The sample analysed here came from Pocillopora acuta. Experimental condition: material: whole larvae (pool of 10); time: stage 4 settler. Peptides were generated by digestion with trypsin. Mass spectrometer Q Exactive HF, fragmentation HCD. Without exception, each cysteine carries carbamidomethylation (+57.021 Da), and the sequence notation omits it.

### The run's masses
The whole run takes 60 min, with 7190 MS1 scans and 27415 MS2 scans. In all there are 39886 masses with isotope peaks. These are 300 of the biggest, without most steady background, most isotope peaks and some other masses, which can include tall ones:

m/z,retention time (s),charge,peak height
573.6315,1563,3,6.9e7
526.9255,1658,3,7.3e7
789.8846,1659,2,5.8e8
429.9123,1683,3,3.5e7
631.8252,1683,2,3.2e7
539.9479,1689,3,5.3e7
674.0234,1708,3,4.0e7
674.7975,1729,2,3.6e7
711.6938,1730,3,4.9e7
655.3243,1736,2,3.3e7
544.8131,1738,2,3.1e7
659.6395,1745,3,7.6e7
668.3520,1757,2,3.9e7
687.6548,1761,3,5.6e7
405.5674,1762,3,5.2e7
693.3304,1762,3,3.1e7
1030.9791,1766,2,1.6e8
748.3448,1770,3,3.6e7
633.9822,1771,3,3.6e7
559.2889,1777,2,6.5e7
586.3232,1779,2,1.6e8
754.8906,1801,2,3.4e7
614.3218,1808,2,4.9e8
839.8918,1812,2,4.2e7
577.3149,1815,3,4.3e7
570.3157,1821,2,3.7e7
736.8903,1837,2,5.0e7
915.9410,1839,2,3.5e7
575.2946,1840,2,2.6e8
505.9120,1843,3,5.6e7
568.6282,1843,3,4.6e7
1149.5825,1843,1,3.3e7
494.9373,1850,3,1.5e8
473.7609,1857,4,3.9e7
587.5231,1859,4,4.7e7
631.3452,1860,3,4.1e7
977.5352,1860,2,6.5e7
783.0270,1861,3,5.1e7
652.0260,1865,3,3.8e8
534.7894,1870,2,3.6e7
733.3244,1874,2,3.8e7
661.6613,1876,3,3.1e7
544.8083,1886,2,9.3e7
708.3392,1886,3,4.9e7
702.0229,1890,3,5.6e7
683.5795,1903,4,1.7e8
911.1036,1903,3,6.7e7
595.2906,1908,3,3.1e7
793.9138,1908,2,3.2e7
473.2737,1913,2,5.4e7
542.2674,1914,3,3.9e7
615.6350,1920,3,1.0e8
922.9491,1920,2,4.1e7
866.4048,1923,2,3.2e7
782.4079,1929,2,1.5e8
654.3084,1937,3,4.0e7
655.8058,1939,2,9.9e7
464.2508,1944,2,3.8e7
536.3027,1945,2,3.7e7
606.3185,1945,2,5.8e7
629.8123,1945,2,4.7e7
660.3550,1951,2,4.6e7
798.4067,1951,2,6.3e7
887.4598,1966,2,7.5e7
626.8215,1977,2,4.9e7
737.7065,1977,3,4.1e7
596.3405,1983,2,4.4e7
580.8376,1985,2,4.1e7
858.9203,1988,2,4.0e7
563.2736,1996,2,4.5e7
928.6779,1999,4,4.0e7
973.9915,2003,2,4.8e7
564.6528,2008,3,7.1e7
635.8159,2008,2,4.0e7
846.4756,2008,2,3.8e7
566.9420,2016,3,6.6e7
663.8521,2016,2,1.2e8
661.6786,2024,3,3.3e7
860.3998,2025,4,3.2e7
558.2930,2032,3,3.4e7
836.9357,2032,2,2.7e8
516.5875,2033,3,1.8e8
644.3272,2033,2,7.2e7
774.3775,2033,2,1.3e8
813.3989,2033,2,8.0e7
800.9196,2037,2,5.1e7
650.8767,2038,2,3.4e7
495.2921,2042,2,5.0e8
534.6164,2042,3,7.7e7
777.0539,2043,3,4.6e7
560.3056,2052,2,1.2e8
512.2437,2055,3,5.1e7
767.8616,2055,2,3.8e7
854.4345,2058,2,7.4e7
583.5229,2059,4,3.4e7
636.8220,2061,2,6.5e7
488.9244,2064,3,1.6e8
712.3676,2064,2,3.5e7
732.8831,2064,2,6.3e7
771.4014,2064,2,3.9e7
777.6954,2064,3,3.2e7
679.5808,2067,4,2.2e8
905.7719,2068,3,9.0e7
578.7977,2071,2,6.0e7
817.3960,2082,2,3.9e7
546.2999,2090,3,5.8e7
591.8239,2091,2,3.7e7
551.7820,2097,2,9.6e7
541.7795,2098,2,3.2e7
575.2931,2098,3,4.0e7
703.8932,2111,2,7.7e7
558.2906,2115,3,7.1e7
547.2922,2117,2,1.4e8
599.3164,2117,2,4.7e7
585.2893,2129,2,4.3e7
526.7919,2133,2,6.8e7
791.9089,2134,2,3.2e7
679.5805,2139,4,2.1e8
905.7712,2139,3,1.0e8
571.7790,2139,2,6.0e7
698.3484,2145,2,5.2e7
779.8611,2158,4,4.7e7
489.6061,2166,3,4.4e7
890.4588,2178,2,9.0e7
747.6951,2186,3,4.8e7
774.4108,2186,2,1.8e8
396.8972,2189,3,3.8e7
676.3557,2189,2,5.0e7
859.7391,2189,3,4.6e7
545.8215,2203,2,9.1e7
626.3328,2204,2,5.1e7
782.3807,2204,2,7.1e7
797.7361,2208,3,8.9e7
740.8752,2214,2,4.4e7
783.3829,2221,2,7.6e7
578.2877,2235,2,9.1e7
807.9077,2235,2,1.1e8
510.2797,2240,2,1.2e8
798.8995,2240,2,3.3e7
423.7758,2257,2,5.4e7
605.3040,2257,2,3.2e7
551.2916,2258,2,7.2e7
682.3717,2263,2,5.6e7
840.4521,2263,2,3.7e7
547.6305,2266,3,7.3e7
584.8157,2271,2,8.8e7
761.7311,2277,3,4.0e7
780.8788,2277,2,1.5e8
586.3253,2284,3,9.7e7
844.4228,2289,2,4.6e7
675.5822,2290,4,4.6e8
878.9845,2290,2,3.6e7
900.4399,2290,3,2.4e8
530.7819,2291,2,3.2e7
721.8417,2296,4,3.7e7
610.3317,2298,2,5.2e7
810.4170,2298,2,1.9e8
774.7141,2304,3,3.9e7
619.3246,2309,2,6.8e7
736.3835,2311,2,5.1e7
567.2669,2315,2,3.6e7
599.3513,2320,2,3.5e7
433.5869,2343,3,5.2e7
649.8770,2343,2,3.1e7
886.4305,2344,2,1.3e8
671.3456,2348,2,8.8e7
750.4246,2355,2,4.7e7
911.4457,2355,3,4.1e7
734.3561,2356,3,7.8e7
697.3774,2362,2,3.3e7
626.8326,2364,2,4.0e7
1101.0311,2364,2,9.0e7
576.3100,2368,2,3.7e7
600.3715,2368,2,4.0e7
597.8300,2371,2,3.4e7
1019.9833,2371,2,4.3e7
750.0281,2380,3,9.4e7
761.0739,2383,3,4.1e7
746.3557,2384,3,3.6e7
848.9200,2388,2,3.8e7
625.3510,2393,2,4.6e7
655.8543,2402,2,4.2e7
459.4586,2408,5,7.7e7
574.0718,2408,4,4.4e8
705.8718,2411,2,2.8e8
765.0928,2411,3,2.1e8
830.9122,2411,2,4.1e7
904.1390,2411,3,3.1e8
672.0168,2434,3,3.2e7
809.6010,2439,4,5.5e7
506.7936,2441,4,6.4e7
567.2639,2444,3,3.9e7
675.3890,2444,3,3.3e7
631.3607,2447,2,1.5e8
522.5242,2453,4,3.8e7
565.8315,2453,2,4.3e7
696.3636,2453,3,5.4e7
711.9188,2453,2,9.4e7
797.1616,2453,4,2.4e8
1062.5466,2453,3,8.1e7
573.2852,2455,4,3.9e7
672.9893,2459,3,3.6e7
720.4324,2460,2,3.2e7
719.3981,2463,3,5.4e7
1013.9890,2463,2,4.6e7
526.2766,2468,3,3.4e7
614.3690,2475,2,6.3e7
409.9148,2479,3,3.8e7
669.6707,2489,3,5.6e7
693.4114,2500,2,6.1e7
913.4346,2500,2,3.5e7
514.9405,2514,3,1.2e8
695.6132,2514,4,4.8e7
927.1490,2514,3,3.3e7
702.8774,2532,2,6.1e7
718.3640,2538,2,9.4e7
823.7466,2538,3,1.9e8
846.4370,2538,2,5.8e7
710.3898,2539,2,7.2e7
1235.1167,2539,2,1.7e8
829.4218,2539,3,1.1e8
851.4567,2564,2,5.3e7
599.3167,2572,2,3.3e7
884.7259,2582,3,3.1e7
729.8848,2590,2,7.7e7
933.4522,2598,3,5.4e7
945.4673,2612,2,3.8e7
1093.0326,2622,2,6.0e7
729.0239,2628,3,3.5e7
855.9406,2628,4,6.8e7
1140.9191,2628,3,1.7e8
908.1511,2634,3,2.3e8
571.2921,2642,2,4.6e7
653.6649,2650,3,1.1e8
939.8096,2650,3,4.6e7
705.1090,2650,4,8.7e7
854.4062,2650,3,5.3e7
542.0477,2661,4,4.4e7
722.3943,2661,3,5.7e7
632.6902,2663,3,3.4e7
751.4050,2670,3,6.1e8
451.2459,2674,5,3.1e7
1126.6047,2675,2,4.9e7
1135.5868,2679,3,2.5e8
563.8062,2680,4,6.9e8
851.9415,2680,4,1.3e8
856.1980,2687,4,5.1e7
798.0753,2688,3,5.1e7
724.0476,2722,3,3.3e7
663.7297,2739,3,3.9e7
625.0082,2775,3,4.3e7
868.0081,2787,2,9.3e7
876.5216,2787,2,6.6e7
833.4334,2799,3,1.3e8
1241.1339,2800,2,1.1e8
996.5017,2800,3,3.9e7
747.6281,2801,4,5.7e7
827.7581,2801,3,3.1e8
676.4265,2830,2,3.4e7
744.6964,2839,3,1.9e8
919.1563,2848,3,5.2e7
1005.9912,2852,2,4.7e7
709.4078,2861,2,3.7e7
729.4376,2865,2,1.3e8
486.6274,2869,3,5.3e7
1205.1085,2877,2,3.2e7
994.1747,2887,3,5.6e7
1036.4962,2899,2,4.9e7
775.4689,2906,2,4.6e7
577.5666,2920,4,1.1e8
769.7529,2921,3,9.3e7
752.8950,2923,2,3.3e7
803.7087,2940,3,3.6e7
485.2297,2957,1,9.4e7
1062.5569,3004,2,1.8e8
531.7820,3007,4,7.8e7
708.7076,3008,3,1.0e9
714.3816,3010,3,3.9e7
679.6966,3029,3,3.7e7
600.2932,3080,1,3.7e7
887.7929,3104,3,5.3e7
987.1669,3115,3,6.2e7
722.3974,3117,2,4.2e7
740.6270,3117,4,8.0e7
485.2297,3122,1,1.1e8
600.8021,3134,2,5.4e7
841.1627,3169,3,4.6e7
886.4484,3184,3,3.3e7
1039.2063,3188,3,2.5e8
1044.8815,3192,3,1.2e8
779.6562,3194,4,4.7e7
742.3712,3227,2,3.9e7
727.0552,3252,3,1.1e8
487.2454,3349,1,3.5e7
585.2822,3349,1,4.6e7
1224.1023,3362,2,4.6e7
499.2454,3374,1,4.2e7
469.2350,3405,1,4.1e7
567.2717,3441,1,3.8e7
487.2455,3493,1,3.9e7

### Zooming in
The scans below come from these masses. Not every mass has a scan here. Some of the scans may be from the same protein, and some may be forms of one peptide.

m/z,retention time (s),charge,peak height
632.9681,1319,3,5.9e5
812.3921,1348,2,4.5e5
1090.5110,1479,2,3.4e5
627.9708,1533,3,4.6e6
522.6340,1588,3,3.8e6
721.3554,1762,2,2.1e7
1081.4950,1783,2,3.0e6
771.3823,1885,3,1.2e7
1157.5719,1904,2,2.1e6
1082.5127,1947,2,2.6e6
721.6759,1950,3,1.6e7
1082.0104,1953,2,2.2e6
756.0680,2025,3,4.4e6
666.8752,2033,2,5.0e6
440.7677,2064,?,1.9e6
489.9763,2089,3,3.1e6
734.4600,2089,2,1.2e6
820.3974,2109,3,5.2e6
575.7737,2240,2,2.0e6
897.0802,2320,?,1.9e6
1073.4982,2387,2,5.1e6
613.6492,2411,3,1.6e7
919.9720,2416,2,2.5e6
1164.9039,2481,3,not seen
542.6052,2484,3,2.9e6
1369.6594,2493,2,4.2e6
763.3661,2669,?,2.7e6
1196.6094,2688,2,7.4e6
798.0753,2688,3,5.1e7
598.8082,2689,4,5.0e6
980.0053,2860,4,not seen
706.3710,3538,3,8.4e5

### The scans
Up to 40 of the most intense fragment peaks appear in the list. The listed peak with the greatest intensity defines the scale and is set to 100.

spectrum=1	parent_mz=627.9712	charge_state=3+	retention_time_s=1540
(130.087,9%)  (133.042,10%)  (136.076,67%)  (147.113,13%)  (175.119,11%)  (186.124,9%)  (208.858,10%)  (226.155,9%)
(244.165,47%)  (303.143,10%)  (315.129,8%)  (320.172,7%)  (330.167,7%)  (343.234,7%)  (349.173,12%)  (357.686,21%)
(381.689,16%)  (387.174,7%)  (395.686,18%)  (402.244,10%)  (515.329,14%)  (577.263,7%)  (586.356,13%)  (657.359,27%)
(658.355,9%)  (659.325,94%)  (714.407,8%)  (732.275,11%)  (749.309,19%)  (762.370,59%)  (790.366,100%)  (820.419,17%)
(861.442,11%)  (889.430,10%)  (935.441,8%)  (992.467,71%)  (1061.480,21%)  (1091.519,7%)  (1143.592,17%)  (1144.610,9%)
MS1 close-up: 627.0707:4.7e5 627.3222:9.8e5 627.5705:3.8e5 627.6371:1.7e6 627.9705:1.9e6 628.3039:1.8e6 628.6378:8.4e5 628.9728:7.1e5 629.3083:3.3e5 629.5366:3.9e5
Candidate sequences:
1) YRPAGNMVGDYAENVPK via the M+1 peak (99%)
From: SCP domain-containing protein (pdam_00009139, A0A3M6U8B0, Pocillopora damicornis)
Assigned peaks: 130.087 y1-NH3, 136.076 imm Y, 147.113 y1, 226.155 y2-H2O, 244.165 y2, 303.143 b2-NH3, 315.129 internal-AEN, 320.172 b2, 330.167 b6²⁺, 343.234 y3, 387.174 b7-NH3²⁺, 395.686 b7²⁺, 657.359 y6, 659.325 b6, 762.370 a7, 790.366 b7, 820.419 y7, 861.442 a8, 889.430 b8, 935.441 y8, 992.467 y9, 1061.480 b10

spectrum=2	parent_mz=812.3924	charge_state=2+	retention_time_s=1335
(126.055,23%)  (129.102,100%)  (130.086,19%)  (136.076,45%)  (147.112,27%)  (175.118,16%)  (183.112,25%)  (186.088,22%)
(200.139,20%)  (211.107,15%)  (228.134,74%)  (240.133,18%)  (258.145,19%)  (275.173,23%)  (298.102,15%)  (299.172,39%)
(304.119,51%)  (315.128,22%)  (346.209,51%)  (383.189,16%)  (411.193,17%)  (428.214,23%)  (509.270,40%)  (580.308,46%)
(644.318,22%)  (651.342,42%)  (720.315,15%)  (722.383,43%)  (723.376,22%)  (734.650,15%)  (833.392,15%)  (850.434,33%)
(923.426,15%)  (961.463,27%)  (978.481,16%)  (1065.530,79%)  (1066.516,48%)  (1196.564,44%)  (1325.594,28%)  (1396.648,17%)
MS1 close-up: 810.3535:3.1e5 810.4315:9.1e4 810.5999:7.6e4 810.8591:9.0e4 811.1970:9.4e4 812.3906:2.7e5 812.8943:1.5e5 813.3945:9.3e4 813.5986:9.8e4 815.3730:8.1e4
Candidate sequences:
1) LNAEMSQQAAAYAQK (99%)
From: SCP domain-containing protein (pdam_00009139, A0A3M6U8B0, Pocillopora damicornis)
Assigned peaks: 129.102 y1-H2O, 130.086 y1-NH3, 136.076 imm Y, 147.112 y1, 186.088 internal-NA, 200.139 a2, 211.107 b2-NH3, 228.134 b2, 258.145 y2-NH3, 275.173 y2, 299.172 b3, 315.128 internal-NAE, 346.209 y3, 411.193 b4-NH3, 428.214 b4, 509.270 y4, 580.308 y5, 651.342 y6, 722.383 y7, 850.434 y8, 961.463 y9-NH3, 978.481 y9, 1065.530 y10, 1196.564 y11, 1325.594 y12, 1396.648 y13

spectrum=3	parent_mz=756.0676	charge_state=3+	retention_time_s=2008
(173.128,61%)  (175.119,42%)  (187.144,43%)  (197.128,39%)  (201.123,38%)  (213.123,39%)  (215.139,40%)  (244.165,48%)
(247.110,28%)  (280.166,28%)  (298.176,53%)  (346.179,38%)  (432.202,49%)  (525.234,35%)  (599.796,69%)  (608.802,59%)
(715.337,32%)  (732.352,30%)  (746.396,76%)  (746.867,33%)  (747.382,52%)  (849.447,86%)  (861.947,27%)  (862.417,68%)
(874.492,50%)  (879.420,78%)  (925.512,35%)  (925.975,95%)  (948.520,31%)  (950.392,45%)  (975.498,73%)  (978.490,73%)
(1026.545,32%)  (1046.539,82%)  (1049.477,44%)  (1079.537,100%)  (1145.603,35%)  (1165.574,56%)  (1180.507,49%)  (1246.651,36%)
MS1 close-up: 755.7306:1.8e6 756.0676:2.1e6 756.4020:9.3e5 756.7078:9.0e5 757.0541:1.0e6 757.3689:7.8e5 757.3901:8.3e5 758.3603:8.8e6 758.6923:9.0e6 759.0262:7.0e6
Candidate sequences:
1) LTTVGATVEFTVGDKPVNNFR via the M+1 peak (99%)
From: GMP phosphodiesterase delta subunit domain-containing protein (pdam_00000323, A0A3M6UK37, Pocillopora damicornis)
Assigned peaks: 175.119 y1, 187.144 a2, 197.128 b2-H2O, 215.139 b2, 298.176 b3-H2O, 746.396 y6, 861.947 y15²⁺, 874.492 y7, 925.975 y17²⁺, 975.498 y18²⁺, 1046.539 y9, 1145.603 y10, 1246.651 y11

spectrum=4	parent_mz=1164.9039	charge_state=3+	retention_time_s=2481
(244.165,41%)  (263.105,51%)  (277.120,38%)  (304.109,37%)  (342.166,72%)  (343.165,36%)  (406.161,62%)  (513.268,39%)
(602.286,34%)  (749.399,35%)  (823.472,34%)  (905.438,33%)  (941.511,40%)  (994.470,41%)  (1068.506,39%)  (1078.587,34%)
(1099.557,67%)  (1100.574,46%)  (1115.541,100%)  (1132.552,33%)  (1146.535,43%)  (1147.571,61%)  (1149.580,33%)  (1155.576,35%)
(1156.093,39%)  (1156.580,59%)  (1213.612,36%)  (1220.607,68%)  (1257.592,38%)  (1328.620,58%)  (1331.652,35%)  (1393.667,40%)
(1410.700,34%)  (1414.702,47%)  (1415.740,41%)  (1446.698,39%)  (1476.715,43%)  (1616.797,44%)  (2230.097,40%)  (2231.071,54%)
Candidate sequences:
1) EFEITSETNPIPSTIYQFHYTGWPDHGVPK via the M+2 peak (55%)
From: Tyrosine-protein phosphatase non-receptor type (pdam_00004172, A0A3M6TWJ3, Pocillopora damicornis), if the peptide is right
Assigned peaks: 244.165 y2, 277.120 b2, 406.161 b3, 602.286 b5-H2O, 749.399 y7, 1115.541 y19²⁺, 1220.607 y21²⁺, 1393.667 y12, 2230.097 y19

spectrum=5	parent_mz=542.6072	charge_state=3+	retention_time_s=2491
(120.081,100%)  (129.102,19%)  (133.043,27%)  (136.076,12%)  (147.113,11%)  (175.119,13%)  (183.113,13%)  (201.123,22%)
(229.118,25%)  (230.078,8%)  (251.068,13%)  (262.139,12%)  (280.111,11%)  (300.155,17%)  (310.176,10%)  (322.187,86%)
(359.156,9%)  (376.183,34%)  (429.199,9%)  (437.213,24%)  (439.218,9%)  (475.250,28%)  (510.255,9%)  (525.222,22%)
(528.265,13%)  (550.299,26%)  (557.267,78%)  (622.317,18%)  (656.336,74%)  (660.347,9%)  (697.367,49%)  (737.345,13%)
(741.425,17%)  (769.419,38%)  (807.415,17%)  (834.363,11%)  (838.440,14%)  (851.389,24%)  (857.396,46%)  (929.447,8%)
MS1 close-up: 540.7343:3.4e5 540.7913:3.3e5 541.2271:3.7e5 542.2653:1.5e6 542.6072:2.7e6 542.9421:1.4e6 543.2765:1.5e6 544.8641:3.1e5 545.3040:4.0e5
Candidate sequences:
1) IRDGDVLCFIDFR (99%)
From: 2,3-bisphosphoglycerate-independent phosphoglycerate mutase (pdam_00002214, A0A3M6U1D8, Pocillopora damicornis)
Assigned peaks: 120.081 imm F, 133.043 imm C(cam), 175.119 y1, 322.187 y2, 429.199 y6²⁺, 437.213 y3, 550.299 y4, 557.267 b5, 656.336 b6, 697.367 y5, 741.425 a7, 769.419 b7, 857.396 y6, 929.447 b8
Looks chimeric with: EVVEAFVNDFVNDK/3 at m/z 542.27, with 147.113 y1, 229.118 b2, 262.139 y2, 376.183 y3, 475.250 y4, 528.265 b5, 622.317 y5, 737.345 y6, 851.389 y7

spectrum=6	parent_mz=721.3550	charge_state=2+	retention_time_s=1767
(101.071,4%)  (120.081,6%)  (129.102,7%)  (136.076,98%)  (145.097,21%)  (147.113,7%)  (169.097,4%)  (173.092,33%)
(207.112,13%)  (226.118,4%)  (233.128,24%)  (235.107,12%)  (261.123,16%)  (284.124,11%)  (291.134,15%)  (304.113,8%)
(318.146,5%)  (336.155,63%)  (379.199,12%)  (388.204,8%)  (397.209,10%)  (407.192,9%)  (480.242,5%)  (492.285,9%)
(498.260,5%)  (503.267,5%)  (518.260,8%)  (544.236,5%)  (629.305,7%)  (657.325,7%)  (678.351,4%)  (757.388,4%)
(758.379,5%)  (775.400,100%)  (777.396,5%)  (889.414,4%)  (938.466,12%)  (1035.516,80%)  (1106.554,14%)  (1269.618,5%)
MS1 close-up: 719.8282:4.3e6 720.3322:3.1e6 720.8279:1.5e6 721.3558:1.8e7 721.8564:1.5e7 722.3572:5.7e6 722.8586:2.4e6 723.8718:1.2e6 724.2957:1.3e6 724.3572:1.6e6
Candidate sequences:
1) TAYAPYPGEITMK (99%)
From: Uncharacterized protein (pdam_00012414, A0A3M6TZ40, Pocillopora damicornis)
Assigned peaks: 129.102 y1-H2O, 136.076 imm Y, 145.097 a2, 147.113 y1, 169.097 internal-AP, 173.092 b2, 207.112 internal-AY-CO, 235.107 internal-AY, 261.123 y2-NH3, 284.124 internal-PGE, 318.146 b3-H2O, 336.155 b3, 379.199 y3, 388.204 y7²⁺, 397.209 internal-PGEI, 407.192 b4, 492.285 y4, 518.260 y9²⁺, 544.236 internal-PYPGE, 657.325 internal-PYPGEI, 678.351 y6, 757.388 y7-H2O, 758.379 y7-NH3, 775.400 y7, 938.466 y8, 1035.516 y9, 1106.554 y10, 1269.618 y11

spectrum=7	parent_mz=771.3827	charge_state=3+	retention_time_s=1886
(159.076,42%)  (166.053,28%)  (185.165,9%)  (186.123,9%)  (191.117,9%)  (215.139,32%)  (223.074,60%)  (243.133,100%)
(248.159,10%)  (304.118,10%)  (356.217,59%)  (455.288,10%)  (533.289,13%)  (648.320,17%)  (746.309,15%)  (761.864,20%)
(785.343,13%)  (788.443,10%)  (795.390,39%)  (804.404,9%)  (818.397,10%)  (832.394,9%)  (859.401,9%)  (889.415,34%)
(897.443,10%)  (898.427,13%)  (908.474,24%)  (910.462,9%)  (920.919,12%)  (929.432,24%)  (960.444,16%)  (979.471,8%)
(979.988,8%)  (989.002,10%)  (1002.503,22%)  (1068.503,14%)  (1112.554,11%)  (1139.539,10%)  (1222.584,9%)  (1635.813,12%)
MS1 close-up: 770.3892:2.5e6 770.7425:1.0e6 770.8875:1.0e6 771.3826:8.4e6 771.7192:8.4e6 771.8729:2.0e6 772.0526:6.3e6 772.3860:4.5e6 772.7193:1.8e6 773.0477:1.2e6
Candidate sequences:
1) GKPIYSINEGNACLFDEGVTK (90%)
From: Fructose-1,6-bisphosphatase isozyme 2 (PMEA_00020554, A0AAU9XCL9, Pocillopora meandrina)
Assigned peaks: 186.123 b2, 248.159 y2, 533.289 y5, 648.320 y6, 795.390 y7, 908.474 y8, 1068.503 y9, 1139.539 y10

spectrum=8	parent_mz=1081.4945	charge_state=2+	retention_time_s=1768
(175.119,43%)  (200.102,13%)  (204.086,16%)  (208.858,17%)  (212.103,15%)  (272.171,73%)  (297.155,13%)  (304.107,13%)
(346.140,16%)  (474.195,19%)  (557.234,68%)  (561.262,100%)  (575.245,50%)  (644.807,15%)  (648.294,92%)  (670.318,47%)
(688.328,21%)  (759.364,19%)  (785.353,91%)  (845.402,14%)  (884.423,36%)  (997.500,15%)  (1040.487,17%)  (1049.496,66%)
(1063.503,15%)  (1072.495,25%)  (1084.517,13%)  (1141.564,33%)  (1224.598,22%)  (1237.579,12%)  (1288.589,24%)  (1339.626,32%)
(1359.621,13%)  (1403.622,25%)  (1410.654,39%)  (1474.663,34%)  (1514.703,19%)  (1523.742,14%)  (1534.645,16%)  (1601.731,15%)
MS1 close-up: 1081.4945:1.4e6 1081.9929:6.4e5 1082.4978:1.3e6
Candidate sequences:
1) [-17.0265]-QYAQTLADM[+15.9949]GSLVHSPSSDR (99%)
From: SCP domain-containing protein (pdam_00009152, A0A3M6U8N4, Pocillopora damicornis)
Assigned peaks: 175.119 y1, 200.102 internal-AQ, 346.140 b3, 474.195 b4, 557.234 b5-H2O, 561.262 y5, 575.245 b5, 644.807 y12²⁺, 648.294 y6, 670.318 b6-H2O, 688.328 b6, 759.364 b7, 785.353 y7, 884.423 y8, 997.500 y9, 1049.496 precursor-CH4SO²⁺, 1072.495 precursor-H2O²⁺, 1141.564 y11, 1224.598 y12-CH4SO, 1288.589 y12, 1339.626 y13-CH4SO, 1359.621 b13-H2O, 1403.622 y13, 1410.654 y14-CH4SO, 1474.663 y14, 1514.703 b14, 1523.742 y15-CH4SO, 1601.731 b15

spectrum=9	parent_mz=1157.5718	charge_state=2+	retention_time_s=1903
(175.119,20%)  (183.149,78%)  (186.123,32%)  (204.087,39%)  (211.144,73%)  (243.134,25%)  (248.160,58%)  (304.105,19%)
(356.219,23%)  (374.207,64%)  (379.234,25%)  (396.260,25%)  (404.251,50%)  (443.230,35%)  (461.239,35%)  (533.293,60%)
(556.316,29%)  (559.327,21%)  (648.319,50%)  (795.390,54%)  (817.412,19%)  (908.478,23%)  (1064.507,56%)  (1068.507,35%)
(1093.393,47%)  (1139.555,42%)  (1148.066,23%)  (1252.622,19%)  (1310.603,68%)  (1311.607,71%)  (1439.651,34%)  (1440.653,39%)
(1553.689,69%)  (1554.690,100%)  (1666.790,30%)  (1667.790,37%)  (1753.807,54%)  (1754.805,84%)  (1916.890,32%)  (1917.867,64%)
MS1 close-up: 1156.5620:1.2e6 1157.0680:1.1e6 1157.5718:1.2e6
Candidate sequences:
1) GKPIYSINEGNACLFDEGVTK via the M+2 peak (99%)
From: Fructose-1,6-bisphosphatase isozyme 2 (PMEA_00020554, A0AAU9XCL9, Pocillopora meandrina)
Assigned peaks: 183.149 internal-PI-CO, 186.123 b2, 211.144 internal-PI, 248.160 y2, 374.207 internal-PIY, 379.234 b4-NH3, 396.260 b4, 404.251 y4, 461.239 internal-PIYS, 533.293 y5, 559.327 b5, 648.319 y6, 795.390 y7, 908.478 y8, 1068.507 y9, 1139.555 y10, 1148.066 precursor-NH3²⁺, 1310.603 y12, 1311.607 y12 M+1, 1439.651 y13, 1440.653 y13 M+1, 1553.689 y14, 1554.690 y14 M+1, 1666.790 y15, 1667.790 y15 M+1, 1753.807 y16, 1754.805 y16 M+1, 1916.890 y17

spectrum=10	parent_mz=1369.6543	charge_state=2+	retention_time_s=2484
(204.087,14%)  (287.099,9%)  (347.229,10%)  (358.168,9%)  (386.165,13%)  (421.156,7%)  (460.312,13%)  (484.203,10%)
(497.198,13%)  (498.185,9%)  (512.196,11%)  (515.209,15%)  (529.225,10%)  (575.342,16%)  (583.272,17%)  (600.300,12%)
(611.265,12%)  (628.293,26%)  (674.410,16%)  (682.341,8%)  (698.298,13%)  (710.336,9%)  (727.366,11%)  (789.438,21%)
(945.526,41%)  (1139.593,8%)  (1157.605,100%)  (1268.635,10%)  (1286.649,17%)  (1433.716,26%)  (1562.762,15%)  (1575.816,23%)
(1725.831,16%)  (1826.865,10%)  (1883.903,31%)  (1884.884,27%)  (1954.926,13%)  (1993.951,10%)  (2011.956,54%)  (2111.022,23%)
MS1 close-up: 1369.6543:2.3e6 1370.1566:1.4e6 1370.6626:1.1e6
Candidate sequences:
1) IEDGNVVGAGTYEFEPDGVDVDLSLK (99%)
From: SCP domain-containing protein (pdam_00009139, A0A3M6U8B0, Pocillopora damicornis)
Assigned peaks: 287.099 internal-DGN, 347.229 y3, 386.165 internal-DGNV, 460.312 y4, 484.203 internal-PDGVD, 512.196 b5-NH3, 529.225 b5, 575.342 y5, 583.272 internal-PDGVDV, 600.300 a6, 611.265 b6-NH3, 628.293 b6, 674.410 y6, 710.336 b7-NH3, 727.366 b7, 789.438 y7, 945.526 y9, 1139.593 y11-H2O, 1157.605 y11, 1268.635 y12-H2O, 1286.649 y12, 1433.716 y13, 1562.762 y14, 1725.831 y15, 1826.865 y16, 1883.903 y17, 1954.926 y18, 1993.951 y19-H2O, 2011.956 y19, 2111.022 y20

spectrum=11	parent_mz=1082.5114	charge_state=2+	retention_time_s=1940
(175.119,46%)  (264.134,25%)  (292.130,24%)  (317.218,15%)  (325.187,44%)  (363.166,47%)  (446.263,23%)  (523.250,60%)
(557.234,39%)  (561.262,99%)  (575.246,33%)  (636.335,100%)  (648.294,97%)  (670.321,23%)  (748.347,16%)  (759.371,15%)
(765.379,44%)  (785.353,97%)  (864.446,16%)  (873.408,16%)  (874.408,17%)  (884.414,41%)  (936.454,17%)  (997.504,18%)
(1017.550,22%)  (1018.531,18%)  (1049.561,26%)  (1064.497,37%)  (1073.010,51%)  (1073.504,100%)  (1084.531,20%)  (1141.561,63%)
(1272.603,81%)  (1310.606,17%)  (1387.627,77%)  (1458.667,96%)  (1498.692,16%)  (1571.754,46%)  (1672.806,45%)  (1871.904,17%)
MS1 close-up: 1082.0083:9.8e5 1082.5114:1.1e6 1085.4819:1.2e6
Candidate sequences:
1) QYAQTLADMGSLVHSPSSDR via the M+1 peak (99%)
From: SCP domain-containing protein (pdam_00009152, A0A3M6U8N4, Pocillopora damicornis)
Assigned peaks: 175.119 y1, 264.134 a2, 292.130 b2, 363.166 b3, 561.262 y5, 575.246 b5-NH3, 648.294 y6, 759.371 b7-NH3, 785.353 y7, 873.408 b8-H2O, 874.408 b8-H2O M+1, 884.414 y8, 936.454 y18²⁺, 997.504 y9, 1073.010 precursor-H2O²⁺, 1073.504 precursor-NH3²⁺, 1084.531 y10, 1141.561 y11, 1272.603 y12, 1387.627 y13, 1458.667 y14, 1498.692 b14-NH3, 1571.754 y15, 1672.806 y16, 1871.904 y18

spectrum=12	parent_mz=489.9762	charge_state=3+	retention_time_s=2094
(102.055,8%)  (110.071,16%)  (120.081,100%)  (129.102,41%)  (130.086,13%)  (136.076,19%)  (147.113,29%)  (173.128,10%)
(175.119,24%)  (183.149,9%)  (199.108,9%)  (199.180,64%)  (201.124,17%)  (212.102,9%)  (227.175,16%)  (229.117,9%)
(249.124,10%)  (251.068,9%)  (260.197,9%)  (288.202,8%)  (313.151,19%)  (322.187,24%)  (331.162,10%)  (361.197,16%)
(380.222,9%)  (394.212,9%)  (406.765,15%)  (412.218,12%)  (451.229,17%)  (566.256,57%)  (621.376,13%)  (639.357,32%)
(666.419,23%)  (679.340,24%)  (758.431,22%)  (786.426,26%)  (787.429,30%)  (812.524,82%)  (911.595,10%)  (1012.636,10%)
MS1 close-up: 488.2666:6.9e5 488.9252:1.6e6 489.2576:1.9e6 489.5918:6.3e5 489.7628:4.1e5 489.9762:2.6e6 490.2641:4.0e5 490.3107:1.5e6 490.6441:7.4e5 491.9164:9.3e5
Candidate sequences:
1) LLGTATVPLKDLVK (90%)
From: C2 domain-containing protein (pdam_00016054, A0A3M6UQ38, Pocillopora damicornis)
Assigned peaks: 129.102 y1-H2O, 130.086 y1-NH3, 147.113 y1, 199.180 a2, 227.175 b2, 331.162 internal-GTAT, 406.765 y7²⁺, 621.376 y12²⁺, 666.419 internal-PLKDLV, 812.524 y7, 911.595 y8, 1012.636 y9
Looks chimeric with: AGRPLSGFIDEFR/3 at m/z 488.92, with 175.119 y1, 322.187 y2, 451.229 y3, 566.256 y4, 639.357 b7, 679.340 y5, 786.426 b8

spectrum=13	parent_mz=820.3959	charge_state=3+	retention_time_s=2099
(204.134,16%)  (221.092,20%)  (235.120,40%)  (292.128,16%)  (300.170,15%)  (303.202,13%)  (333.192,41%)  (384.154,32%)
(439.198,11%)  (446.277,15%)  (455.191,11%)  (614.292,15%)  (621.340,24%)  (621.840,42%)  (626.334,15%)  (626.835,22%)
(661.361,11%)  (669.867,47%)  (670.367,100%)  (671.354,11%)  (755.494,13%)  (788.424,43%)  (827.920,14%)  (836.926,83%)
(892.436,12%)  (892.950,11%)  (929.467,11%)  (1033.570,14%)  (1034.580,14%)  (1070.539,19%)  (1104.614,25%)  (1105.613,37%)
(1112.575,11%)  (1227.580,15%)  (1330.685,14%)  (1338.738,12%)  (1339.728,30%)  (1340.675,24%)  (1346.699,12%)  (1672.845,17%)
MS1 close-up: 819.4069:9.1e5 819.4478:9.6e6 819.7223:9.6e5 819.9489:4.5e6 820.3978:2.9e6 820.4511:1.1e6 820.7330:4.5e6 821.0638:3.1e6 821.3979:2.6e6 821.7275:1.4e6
Candidate sequences:
1) YGYAFGQPSGTGGTGHFTQVIWK (90%)
From: SCP domain-containing protein (pdam_00009139, A0A3M6U8B0, Pocillopora damicornis)
Assigned peaks: 221.092 b2, 292.128 internal-GYA, 333.192 y2, 384.154 b3, 439.198 internal-GYAF, 446.277 y3, 455.191 b4, 827.920 y16-H2O²⁺, 836.926 y16²⁺, 892.436 y17-NH3²⁺, 929.467 y18²⁺, 1330.685 y12, 1672.845 y16

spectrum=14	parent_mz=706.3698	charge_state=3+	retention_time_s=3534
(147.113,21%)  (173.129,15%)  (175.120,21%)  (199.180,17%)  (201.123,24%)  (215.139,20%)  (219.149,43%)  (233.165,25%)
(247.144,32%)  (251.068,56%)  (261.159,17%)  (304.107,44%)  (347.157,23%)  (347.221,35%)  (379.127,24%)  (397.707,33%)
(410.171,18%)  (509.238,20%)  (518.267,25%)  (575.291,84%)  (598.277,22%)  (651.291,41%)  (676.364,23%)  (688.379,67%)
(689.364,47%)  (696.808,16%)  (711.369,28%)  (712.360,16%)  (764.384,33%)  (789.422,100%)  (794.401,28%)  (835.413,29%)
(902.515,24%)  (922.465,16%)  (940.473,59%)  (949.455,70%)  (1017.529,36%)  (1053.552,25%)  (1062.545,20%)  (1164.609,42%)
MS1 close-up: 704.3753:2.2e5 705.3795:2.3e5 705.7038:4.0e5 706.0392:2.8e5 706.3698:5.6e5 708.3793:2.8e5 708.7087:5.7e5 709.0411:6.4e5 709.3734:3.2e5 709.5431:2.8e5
Candidate sequences:
1) IPGASGDLTQLLNAICCAIK via the M+2 peak (90%)
From: Fructose-1,6-bisphosphatase isozyme 2 (PMEA_00020554, A0AAU9XCL9, Pocillopora meandrina)
Assigned peaks: 147.113 y1, 598.277 b7, 651.291 y5, 711.369 b8, 764.384 y6, 794.401 b9-H2O, 835.413 y7, 922.465 b10-H2O, 940.473 b10, 949.455 y8, 1053.552 b11, 1062.545 y9

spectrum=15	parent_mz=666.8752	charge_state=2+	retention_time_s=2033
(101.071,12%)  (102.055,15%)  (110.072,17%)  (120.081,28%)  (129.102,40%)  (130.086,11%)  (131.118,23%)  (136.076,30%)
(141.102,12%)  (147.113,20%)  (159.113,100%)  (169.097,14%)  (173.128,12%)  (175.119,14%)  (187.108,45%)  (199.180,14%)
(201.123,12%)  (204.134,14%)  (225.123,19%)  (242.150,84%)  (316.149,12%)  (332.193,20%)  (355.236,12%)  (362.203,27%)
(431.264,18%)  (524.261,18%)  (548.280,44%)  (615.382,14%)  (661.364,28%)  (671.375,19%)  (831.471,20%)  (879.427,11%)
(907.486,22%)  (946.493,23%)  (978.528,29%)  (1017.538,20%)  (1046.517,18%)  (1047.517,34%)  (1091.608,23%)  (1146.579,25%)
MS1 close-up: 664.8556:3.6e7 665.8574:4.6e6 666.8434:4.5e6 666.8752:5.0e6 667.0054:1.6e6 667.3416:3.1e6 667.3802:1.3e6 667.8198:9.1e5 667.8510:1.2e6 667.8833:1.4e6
Candidate sequences:
1) IQIAYEALVQGK (90%)
From: 2,3-bisphosphoglycerate-independent phosphoglycerate mutase (pdam_00002214, A0A3M6U1D8, Pocillopora damicornis)
Assigned peaks: 101.071 imm Q, 102.055 imm E, 129.102 y1-H2O, 130.086 y1-NH3, 136.076 imm Y, 147.113 y1, 187.108 y2-NH3, 204.134 y2, 225.123 b2-NH3, 242.150 b2, 332.193 y3, 355.236 b3, 431.264 y4, 615.382 y6, 907.486 y8, 978.528 y9, 1091.608 y10
Looks chimeric with: SVEADGLLWGASK/2 at m/z 666.84, with 316.149 b3, 362.203 y4, 548.280 y5, 661.364 y6, 831.471 y8, 946.493 y9, 1017.538 y10, 1146.579 y11

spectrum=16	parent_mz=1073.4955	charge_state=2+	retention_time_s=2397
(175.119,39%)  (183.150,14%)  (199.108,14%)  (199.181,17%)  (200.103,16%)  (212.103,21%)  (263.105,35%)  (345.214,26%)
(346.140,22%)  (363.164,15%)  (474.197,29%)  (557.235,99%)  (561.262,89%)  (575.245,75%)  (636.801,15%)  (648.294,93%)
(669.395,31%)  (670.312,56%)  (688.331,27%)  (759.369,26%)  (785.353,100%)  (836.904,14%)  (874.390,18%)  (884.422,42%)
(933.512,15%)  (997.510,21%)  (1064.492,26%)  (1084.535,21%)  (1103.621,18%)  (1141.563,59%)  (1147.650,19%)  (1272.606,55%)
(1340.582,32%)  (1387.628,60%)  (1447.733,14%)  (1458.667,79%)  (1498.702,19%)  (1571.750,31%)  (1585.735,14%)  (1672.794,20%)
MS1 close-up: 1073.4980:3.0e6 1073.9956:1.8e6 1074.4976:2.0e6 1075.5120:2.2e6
Compared with scan 8, this peptide measures about 16.00 Da lighter. The peaks in common include scan 8's b7, y1, y5, y6, y7, y8, y9 and y11. Moved by the same mass, divided by the ion's charge: scan 8's b14 to 1498.702, b15 to 1585.735, y12 to 1272.606, y12²⁺ to 636.801, y13 to 1387.628.
Candidate sequences:
1) [-17.0265]-QYAQTLADMGSLVHSPSSDR (99%)
From: SCP domain-containing protein (pdam_00009152, A0A3M6U8N4, Pocillopora damicornis)
Assigned peaks: 175.119 y1, 200.103 internal-AQ, 346.140 b3, 363.164 internal-YAQ, 474.197 b4, 557.235 b5-H2O, 561.262 y5, 575.245 b5, 636.801 y12²⁺, 648.294 y6, 688.331 b6, 759.369 b7, 785.353 y7, 836.904 y16²⁺, 874.390 b8, 884.422 y8, 997.510 y9, 1064.492 precursor-H2O²⁺, 1084.535 y10, 1141.563 y11, 1272.606 y12, 1387.628 y13, 1458.667 y14, 1498.702 b14, 1571.750 y15, 1585.735 b15, 1672.794 y16

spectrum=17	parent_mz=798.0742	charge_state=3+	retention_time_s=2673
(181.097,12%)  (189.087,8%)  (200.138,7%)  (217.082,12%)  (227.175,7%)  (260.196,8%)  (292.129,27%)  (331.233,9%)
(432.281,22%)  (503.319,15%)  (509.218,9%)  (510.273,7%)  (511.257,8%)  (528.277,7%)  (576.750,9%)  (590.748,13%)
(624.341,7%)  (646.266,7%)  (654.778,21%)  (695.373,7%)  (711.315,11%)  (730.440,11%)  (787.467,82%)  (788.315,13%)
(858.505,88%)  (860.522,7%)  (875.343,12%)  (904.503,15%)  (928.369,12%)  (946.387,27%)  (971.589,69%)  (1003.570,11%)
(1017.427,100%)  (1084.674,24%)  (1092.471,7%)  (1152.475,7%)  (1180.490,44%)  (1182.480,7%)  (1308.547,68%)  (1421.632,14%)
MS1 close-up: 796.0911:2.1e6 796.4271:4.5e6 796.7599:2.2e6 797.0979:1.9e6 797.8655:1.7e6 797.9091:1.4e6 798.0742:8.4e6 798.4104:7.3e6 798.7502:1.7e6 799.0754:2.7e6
Candidate sequences:
1) SEFTDHASAAYQILAGNLATAIK (99%)
From: Uncharacterized protein (pdam_00012414, A0A3M6TZ40, Pocillopora damicornis)
Assigned peaks: 189.087 a2, 217.082 b2, 227.175 internal-IL, 260.196 y2, 292.129 internal-YQ, 331.233 y3, 432.281 y4, 503.319 y5, 509.218 b10²⁺, 590.748 b11²⁺, 646.266 b12-NH3²⁺, 654.778 b12²⁺, 711.315 b13²⁺, 730.440 y7, 787.467 y8, 788.315 b7, 858.505 y9, 946.387 b9, 971.589 y10, 1017.427 b10, 1084.674 y11, 1180.490 b11, 1308.547 b12, 1421.632 b13

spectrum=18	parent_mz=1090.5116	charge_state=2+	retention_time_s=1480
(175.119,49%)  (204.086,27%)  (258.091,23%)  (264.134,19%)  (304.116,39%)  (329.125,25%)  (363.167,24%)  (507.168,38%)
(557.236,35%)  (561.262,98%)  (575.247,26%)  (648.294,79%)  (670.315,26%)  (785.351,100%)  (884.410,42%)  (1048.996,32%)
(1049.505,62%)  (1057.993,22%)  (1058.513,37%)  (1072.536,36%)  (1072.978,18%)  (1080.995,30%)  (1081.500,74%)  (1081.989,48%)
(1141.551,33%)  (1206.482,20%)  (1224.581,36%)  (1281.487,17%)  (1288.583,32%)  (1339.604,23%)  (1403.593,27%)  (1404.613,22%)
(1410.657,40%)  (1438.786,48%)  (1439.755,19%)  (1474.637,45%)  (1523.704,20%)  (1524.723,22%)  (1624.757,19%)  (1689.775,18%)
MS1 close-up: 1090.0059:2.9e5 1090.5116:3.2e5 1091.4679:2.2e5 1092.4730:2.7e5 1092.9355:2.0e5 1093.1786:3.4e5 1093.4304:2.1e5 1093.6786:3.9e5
Candidate sequences:
1) QYAQTLADM[+15.9949]GSLVHSPSSDR via the M+1 peak (90%)
From: SCP domain-containing protein (pdam_00009152, A0A3M6U8N4, Pocillopora damicornis)
Assigned peaks: 175.119 y1, 264.134 a2, 363.167 b3, 561.262 y5, 575.247 b5-NH3, 648.294 y6, 785.351 y7, 884.410 y8, 1080.995 precursor-H2O²⁺, 1081.500 precursor-NH3²⁺, 1141.551 y11, 1288.583 y12, 1410.657 y14-CH4SO, 1474.637 y14

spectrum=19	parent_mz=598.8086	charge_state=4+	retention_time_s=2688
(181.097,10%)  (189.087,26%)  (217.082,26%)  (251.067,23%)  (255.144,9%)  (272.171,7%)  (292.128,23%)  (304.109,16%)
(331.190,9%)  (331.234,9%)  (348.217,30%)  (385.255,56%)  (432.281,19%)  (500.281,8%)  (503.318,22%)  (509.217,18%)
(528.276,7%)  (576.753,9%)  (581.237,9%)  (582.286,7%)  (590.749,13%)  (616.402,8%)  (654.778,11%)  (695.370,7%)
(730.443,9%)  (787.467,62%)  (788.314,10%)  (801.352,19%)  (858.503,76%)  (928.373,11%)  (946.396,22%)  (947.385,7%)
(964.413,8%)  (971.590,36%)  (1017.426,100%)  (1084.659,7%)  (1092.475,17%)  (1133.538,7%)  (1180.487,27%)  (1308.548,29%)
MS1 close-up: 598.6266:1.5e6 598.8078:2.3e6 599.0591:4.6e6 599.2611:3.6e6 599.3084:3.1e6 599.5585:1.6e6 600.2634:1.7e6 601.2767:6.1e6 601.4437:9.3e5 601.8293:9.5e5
Same neutral mass as scan 17, in a different charge state and at about the same time. The peaks in common include that scan's b12²⁺, y3, y4, y5, y7, y8, y9 and y10.
Candidate sequences:
1) SEFTDHASAAYQILAGNLATAIK (99%)
From: Uncharacterized protein (pdam_00012414, A0A3M6TZ40, Pocillopora damicornis)
Assigned peaks: 189.087 a2, 217.082 b2, 292.128 internal-YQ, 331.234 y3, 432.281 y4, 503.318 y5, 509.217 b10²⁺, 590.749 b11²⁺, 616.402 y6, 654.778 b12²⁺, 730.443 y7, 787.467 y8, 788.314 b7, 858.503 y9, 928.373 b9-H2O, 946.396 b9, 971.590 y10, 1017.426 b10, 1180.487 b11, 1308.548 b12

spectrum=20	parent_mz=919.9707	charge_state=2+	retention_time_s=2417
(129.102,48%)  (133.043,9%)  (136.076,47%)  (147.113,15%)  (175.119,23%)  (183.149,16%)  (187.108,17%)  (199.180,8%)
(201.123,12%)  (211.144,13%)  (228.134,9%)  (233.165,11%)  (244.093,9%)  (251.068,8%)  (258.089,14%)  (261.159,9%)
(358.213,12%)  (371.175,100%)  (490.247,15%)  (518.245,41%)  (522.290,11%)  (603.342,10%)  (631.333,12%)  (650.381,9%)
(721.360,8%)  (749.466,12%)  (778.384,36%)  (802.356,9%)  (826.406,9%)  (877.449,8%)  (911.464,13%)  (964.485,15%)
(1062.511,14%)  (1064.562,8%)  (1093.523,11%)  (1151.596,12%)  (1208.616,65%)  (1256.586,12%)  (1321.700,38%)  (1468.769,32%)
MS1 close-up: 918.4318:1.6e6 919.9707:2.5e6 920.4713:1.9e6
Candidate sequences:
1) CPIFIGSAEDVKDFLK (99%)
From: Fructose-1,6-bisphosphatase isozyme 2 (PMEA_00020554, A0AAU9XCL9, Pocillopora meandrina)
Assigned peaks: 129.102 y1-H2O, 133.043 a1, 147.113 y1, 183.149 internal-PI-CO, 211.144 internal-PI, 233.165 internal-IF-CO, 258.089 b2, 261.159 internal-IF, 358.213 internal-PIF, 371.175 b3, 490.247 a4, 518.245 b4, 522.290 y4, 631.333 b5, 650.381 y5, 911.464 precursor-NH3²⁺, 1064.562 y9, 1151.596 y10, 1208.616 y11, 1321.700 y12, 1468.769 y13

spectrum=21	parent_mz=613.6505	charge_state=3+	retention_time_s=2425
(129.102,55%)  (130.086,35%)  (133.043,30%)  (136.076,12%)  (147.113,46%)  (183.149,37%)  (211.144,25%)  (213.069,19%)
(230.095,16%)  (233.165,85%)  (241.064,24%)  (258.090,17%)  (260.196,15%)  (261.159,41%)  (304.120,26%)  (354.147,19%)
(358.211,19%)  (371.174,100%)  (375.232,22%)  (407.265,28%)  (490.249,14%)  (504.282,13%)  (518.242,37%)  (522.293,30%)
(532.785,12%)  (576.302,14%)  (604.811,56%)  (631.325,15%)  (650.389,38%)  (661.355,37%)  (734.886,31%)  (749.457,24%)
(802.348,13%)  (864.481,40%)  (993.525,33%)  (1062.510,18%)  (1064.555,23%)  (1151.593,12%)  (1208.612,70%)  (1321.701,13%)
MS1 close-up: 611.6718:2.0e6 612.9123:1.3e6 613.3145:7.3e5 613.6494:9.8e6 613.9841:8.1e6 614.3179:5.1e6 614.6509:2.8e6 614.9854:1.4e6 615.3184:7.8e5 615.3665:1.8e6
The same neutral mass as scan 20, at another charge and at about the same time. Recurring here: that scan's b5, y1, y4, y5, y9, y10, y11 and y12.
Candidate sequences:
1) CPIFIGSAEDVKDFLK (99%)
From: Fructose-1,6-bisphosphatase isozyme 2 (PMEA_00020554, A0AAU9XCL9, Pocillopora meandrina)
Assigned peaks: 129.102 y1-H2O, 130.086 y1-NH3, 133.043 a1, 147.113 y1, 183.149 internal-PI-CO, 211.144 internal-PI, 230.095 a2, 233.165 internal-IF-CO, 258.090 b2, 260.196 y2, 261.159 internal-IF, 358.211 internal-PIF, 371.174 b3, 375.232 y6²⁺, 407.265 y3, 490.249 a4, 504.282 y4-H2O, 518.242 b4, 522.293 y4, 532.785 y9²⁺, 576.302 y10²⁺, 604.811 y11²⁺, 631.325 b5, 650.389 y5, 661.355 y12²⁺, 734.886 y13²⁺, 749.457 y6, 864.481 y7, 993.525 y8, 1064.555 y9, 1151.593 y10, 1208.612 y11, 1321.701 y12

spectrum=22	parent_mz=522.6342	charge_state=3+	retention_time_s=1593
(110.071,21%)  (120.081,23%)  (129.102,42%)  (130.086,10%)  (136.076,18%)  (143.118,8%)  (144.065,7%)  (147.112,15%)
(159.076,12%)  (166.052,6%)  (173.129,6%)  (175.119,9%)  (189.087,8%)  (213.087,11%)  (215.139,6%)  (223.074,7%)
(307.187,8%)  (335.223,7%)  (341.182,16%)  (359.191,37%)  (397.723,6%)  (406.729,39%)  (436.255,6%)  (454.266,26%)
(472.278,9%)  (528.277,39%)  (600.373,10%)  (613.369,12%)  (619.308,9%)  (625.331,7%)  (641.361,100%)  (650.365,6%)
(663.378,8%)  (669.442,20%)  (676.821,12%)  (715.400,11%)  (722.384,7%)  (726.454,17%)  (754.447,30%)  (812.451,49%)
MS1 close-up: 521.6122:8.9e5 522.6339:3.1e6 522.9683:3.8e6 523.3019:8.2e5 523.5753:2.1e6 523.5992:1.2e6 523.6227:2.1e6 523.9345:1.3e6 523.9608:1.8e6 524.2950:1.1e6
Candidate sequences: no peptide assigned

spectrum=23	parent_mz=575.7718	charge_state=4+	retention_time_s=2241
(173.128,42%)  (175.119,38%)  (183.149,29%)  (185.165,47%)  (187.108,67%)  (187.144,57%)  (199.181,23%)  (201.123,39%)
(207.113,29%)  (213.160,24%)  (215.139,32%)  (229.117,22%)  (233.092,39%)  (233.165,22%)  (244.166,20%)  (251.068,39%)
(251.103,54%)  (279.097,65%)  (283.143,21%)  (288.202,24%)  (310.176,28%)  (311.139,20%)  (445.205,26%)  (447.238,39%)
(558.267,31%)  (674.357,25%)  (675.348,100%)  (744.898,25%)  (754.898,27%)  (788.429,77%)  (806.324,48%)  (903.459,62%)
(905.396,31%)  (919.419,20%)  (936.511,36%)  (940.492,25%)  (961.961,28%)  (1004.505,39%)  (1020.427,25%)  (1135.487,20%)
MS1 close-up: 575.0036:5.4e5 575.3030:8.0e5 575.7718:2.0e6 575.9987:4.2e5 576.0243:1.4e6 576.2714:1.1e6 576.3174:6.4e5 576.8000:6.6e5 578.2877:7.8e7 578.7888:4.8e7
Candidate sequences:
1) YDVGGGEKFDDLTDLVEHYK (90%)
From: Tyrosine-protein phosphatase non-receptor type (pdam_00004172, A0A3M6TWJ3, Pocillopora damicornis)
Assigned peaks: 251.103 a2, 279.097 b2, 310.176 y2, 447.238 y3, 558.267 y4-H2O, 675.348 y5, 788.429 y6, 903.459 y7, 961.961 y17²⁺, 1004.505 y8

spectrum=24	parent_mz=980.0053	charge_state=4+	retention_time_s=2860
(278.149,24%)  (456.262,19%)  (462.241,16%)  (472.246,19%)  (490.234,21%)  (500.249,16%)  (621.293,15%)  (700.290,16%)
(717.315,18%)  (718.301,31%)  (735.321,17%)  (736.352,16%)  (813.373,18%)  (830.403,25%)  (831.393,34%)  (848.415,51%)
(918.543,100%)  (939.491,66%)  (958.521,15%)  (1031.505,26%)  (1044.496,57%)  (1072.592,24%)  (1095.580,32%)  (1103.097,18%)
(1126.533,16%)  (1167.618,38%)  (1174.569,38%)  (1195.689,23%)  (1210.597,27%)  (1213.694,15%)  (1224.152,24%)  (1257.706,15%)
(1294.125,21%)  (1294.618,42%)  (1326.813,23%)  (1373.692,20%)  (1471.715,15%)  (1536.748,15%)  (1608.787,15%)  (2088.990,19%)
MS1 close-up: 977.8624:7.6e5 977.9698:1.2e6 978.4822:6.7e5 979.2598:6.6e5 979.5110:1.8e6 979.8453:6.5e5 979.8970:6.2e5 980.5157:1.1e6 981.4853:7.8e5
Candidate sequences: no reliable match

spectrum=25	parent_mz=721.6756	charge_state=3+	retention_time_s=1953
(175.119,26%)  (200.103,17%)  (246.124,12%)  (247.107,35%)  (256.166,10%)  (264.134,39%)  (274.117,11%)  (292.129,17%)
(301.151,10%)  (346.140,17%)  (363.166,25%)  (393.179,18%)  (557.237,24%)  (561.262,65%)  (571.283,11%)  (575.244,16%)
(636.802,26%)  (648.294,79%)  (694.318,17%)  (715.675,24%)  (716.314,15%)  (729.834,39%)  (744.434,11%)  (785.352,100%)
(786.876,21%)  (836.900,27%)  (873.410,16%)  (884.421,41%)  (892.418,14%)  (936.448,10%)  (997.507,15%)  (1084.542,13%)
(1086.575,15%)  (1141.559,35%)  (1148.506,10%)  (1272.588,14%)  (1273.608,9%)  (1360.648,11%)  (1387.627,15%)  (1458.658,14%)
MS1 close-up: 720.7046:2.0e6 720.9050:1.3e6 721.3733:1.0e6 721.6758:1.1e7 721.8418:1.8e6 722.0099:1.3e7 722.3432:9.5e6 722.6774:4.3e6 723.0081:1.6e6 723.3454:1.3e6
Against scan 16, this peptide measures about 17.03 Da heavier. Recurring here: scan 16's y9, y10, y11, y12, y12²⁺, y13, y14 and y16²⁺. Moved by the same mass: that scan's b3 to 363.166.
Candidate sequences:
1) QYAQTLADMGSLVHSPSSDR (99%)
From: SCP domain-containing protein (pdam_00009152, A0A3M6U8N4, Pocillopora damicornis)
Assigned peaks: 175.119 y1, 200.103 internal-AQ, 264.134 a2, 274.117 b2-H2O, 292.129 b2, 301.151 internal-AQT, 346.140 b3-NH3, 363.166 b3, 393.179 y7²⁺, 561.262 y5, 571.283 y11²⁺, 575.244 b5-NH3, 636.802 y12²⁺, 648.294 y6, 694.318 y13²⁺, 715.675 precursor-H2O³⁺, 729.834 y14²⁺, 785.352 y7, 836.900 y16²⁺, 873.410 b8-H2O, 884.421 y8, 892.418 y17-NH3²⁺, 936.448 y18²⁺, 997.507 y9, 1084.542 y10, 1141.559 y11, 1148.506 b11-H2O, 1272.588 y12, 1360.648 b13-H2O, 1387.627 y13, 1458.658 y14

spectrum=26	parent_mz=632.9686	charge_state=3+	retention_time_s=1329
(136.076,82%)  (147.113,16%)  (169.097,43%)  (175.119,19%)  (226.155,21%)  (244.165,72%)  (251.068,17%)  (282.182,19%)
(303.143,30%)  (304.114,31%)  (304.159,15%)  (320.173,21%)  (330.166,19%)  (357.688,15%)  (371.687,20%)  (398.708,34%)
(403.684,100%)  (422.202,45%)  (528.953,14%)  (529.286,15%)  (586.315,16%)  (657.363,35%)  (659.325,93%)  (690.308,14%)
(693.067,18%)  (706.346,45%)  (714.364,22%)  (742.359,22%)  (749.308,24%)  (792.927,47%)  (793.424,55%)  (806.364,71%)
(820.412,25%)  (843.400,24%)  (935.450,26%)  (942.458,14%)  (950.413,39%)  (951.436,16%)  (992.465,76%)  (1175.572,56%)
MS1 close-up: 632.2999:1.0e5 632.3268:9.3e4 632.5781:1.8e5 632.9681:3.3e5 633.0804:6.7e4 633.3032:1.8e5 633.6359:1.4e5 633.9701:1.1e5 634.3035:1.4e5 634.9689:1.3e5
Candidate sequences:
1) YRPAGNM[+15.9949]VGDYAENVPK (99%)
From: SCP domain-containing protein (pdam_00009139, A0A3M6U8B0, Pocillopora damicornis)
Assigned peaks: 136.076 imm Y, 147.113 y1, 169.097 internal-PA, 226.155 y2-H2O, 244.165 y2, 303.143 b2-NH3, 320.173 b2, 330.166 b6²⁺, 403.684 b7²⁺, 586.315 y5, 657.363 y6, 659.325 b6, 742.359 b7-CH4SO, 806.364 b7, 820.412 y7, 935.450 y8, 992.465 y9

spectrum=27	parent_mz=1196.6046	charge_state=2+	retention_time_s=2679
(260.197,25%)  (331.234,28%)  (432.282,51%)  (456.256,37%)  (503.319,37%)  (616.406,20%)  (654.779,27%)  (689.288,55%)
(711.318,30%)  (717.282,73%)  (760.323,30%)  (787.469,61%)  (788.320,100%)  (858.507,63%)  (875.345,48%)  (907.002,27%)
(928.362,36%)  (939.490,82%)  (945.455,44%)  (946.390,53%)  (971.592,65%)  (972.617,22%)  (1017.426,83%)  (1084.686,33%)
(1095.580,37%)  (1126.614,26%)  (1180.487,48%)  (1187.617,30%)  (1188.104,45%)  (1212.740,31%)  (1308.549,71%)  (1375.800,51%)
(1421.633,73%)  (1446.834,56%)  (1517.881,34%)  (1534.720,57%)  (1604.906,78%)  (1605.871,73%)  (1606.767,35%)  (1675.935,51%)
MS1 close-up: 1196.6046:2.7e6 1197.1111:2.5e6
The same neutral mass as scan 17, in a different charge state and at about the same time. Recurring here: that scan's b13²⁺, y2, y3, y4, y5, y8, y9 and y10.
Candidate sequences:
1) SEFTDHASAAYQILAGNLATAIK (99%)
From: Uncharacterized protein (pdam_00012414, A0A3M6TZ40, Pocillopora damicornis)
Assigned peaks: 260.197 y2, 331.234 y3, 432.282 y4, 503.319 y5, 616.406 y6, 654.779 b12²⁺, 689.288 a6, 711.318 b13²⁺, 717.282 b6, 760.323 a7, 787.469 y8, 788.320 b7, 858.507 y9, 875.345 b8, 907.002 y18²⁺, 945.455 b18²⁺, 946.390 b9, 971.592 y10, 1017.426 b10, 1180.487 b11, 1187.617 precursor-H2O²⁺, 1188.104 precursor-NH3²⁺, 1212.740 y12, 1308.549 b12, 1375.800 y13, 1421.633 b13, 1446.834 y14, 1517.881 y15, 1534.720 b14, 1604.906 y16, 1675.935 y17

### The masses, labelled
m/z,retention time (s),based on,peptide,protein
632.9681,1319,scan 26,YRPAGNM[+15.9949]VGDYAENVPK,SCP domain-containing protein (A0A3M6U8B0)
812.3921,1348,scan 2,LNAEMSQQAAAYAQK,SCP domain-containing protein (A0A3M6U8B0)
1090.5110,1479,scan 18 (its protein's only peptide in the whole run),QYAQTLADM[+15.9949]GSLVHSPSSDR via the M+1 peak,SCP domain-containing protein (A0A3M6U8N4) (rests on one peptide)
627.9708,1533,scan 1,YRPAGNMVGDYAENVPK via the M+1 peak,SCP domain-containing protein (A0A3M6U8B0)
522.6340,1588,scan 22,unassigned,-
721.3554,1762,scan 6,TAYAPYPGEITMK,Uncharacterized protein (A0A3M6TZ40)
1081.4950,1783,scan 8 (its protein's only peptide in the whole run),[-17.0265]-QYAQTLADM[+15.9949]GSLVHSPSSDR,SCP domain-containing protein (A0A3M6U8N4) (rests on one peptide)
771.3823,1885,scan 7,GKPIYSINEGNACLFDEGVTK,"Fructose-1,6-bisphosphatase isozyme 2 (A0AAU9XCL9)"
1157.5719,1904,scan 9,GKPIYSINEGNACLFDEGVTK via the M+2 peak,"Fructose-1,6-bisphosphatase isozyme 2 (A0AAU9XCL9)"
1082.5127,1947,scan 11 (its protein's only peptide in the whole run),QYAQTLADMGSLVHSPSSDR via the M+1 peak,SCP domain-containing protein (A0A3M6U8N4) (rests on one peptide)
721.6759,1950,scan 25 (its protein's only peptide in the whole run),QYAQTLADMGSLVHSPSSDR,SCP domain-containing protein (A0A3M6U8N4) (rests on one peptide)
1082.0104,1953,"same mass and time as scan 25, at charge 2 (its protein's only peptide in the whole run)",QYAQTLADMGSLVHSPSSDR,SCP domain-containing protein (A0A3M6U8N4) (rests on one peptide)
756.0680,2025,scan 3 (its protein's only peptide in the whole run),LTTVGATVEFTVGDKPVNNFR via the M+1 peak,GMP phosphodiesterase delta subunit domain-containing protein (A0A3M6UK37) (rests on one peptide)
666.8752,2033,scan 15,IQIAYEALVQGK,"2,3-bisphosphoglycerate-independent phosphoglycerate mutase (A0A3M6U1D8)"
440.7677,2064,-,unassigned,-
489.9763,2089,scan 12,LLGTATVPLKDLVK,C2 domain-containing protein (A0A3M6UQ38)
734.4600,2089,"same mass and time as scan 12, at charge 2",LLGTATVPLKDLVK,C2 domain-containing protein (A0A3M6UQ38)
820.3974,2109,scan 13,YGYAFGQPSGTGGTGHFTQVIWK,SCP domain-containing protein (A0A3M6U8B0)
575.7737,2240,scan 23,YDVGGGEKFDDLTDLVEHYK,Tyrosine-protein phosphatase non-receptor type (A0A3M6TWJ3)
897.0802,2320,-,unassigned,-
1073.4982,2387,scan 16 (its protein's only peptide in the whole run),[-17.0265]-QYAQTLADMGSLVHSPSSDR,SCP domain-containing protein (A0A3M6U8N4) (rests on one peptide)
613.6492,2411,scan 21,CPIFIGSAEDVKDFLK,"Fructose-1,6-bisphosphatase isozyme 2 (A0AAU9XCL9)"
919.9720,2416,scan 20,CPIFIGSAEDVKDFLK,"Fructose-1,6-bisphosphatase isozyme 2 (A0AAU9XCL9)"
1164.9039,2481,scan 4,EFEITSETNPIPSTIYQFHYTGWPDHGVPK via the M+2 peak (uncertain),"Tyrosine-protein phosphatase non-receptor type (A0A3M6TWJ3), if the peptide is right"
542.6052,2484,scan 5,IRDGDVLCFIDFR,"2,3-bisphosphoglycerate-independent phosphoglycerate mutase (A0A3M6U1D8)"
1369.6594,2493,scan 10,IEDGNVVGAGTYEFEPDGVDVDLSLK,SCP domain-containing protein (A0A3M6U8B0)
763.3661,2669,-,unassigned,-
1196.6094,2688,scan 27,SEFTDHASAAYQILAGNLATAIK,Uncharacterized protein (A0A3M6TZ40)
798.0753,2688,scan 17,SEFTDHASAAYQILAGNLATAIK,Uncharacterized protein (A0A3M6TZ40)
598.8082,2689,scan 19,SEFTDHASAAYQILAGNLATAIK,Uncharacterized protein (A0A3M6TZ40)
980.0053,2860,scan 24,unassigned,-
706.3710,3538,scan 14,IPGASGDLTQLLNAICCAIK via the M+2 peak,"Fructose-1,6-bisphosphatase isozyme 2 (A0AAU9XCL9)"

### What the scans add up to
- Scans 1, 2, 10, 13 and 26: 4 peptides of SCP domain-containing protein (pdam_00009139, A0A3M6U8B0, Pocillopora damicornis). These scans cover residues 64-89, 273-287, 334-356 and 382-398 of its 438 residues.
- Scans 5 and 15: 2 peptides of 2,3-bisphosphoglycerate-independent phosphoglycerate mutase (pdam_00002214, A0A3M6U1D8, Pocillopora damicornis). These scans cover residues 202-213 and 254-266 of its 496 residues.
- Scans 6, 17, 19 and 27: 2 peptides of Uncharacterized protein (pdam_00012414, A0A3M6TZ40, Pocillopora damicornis). These scans cover residues 125-137 and 144-166 of its 254 residues.
- Scans 7, 9, 14, 20 and 21: 3 peptides of Fructose-1,6-bisphosphatase isozyme 2 (PMEA_00020554, A0AAU9XCL9, Pocillopora meandrina). These scans cover residues 22-41, 205-225 and 314-329 of its 333 residues.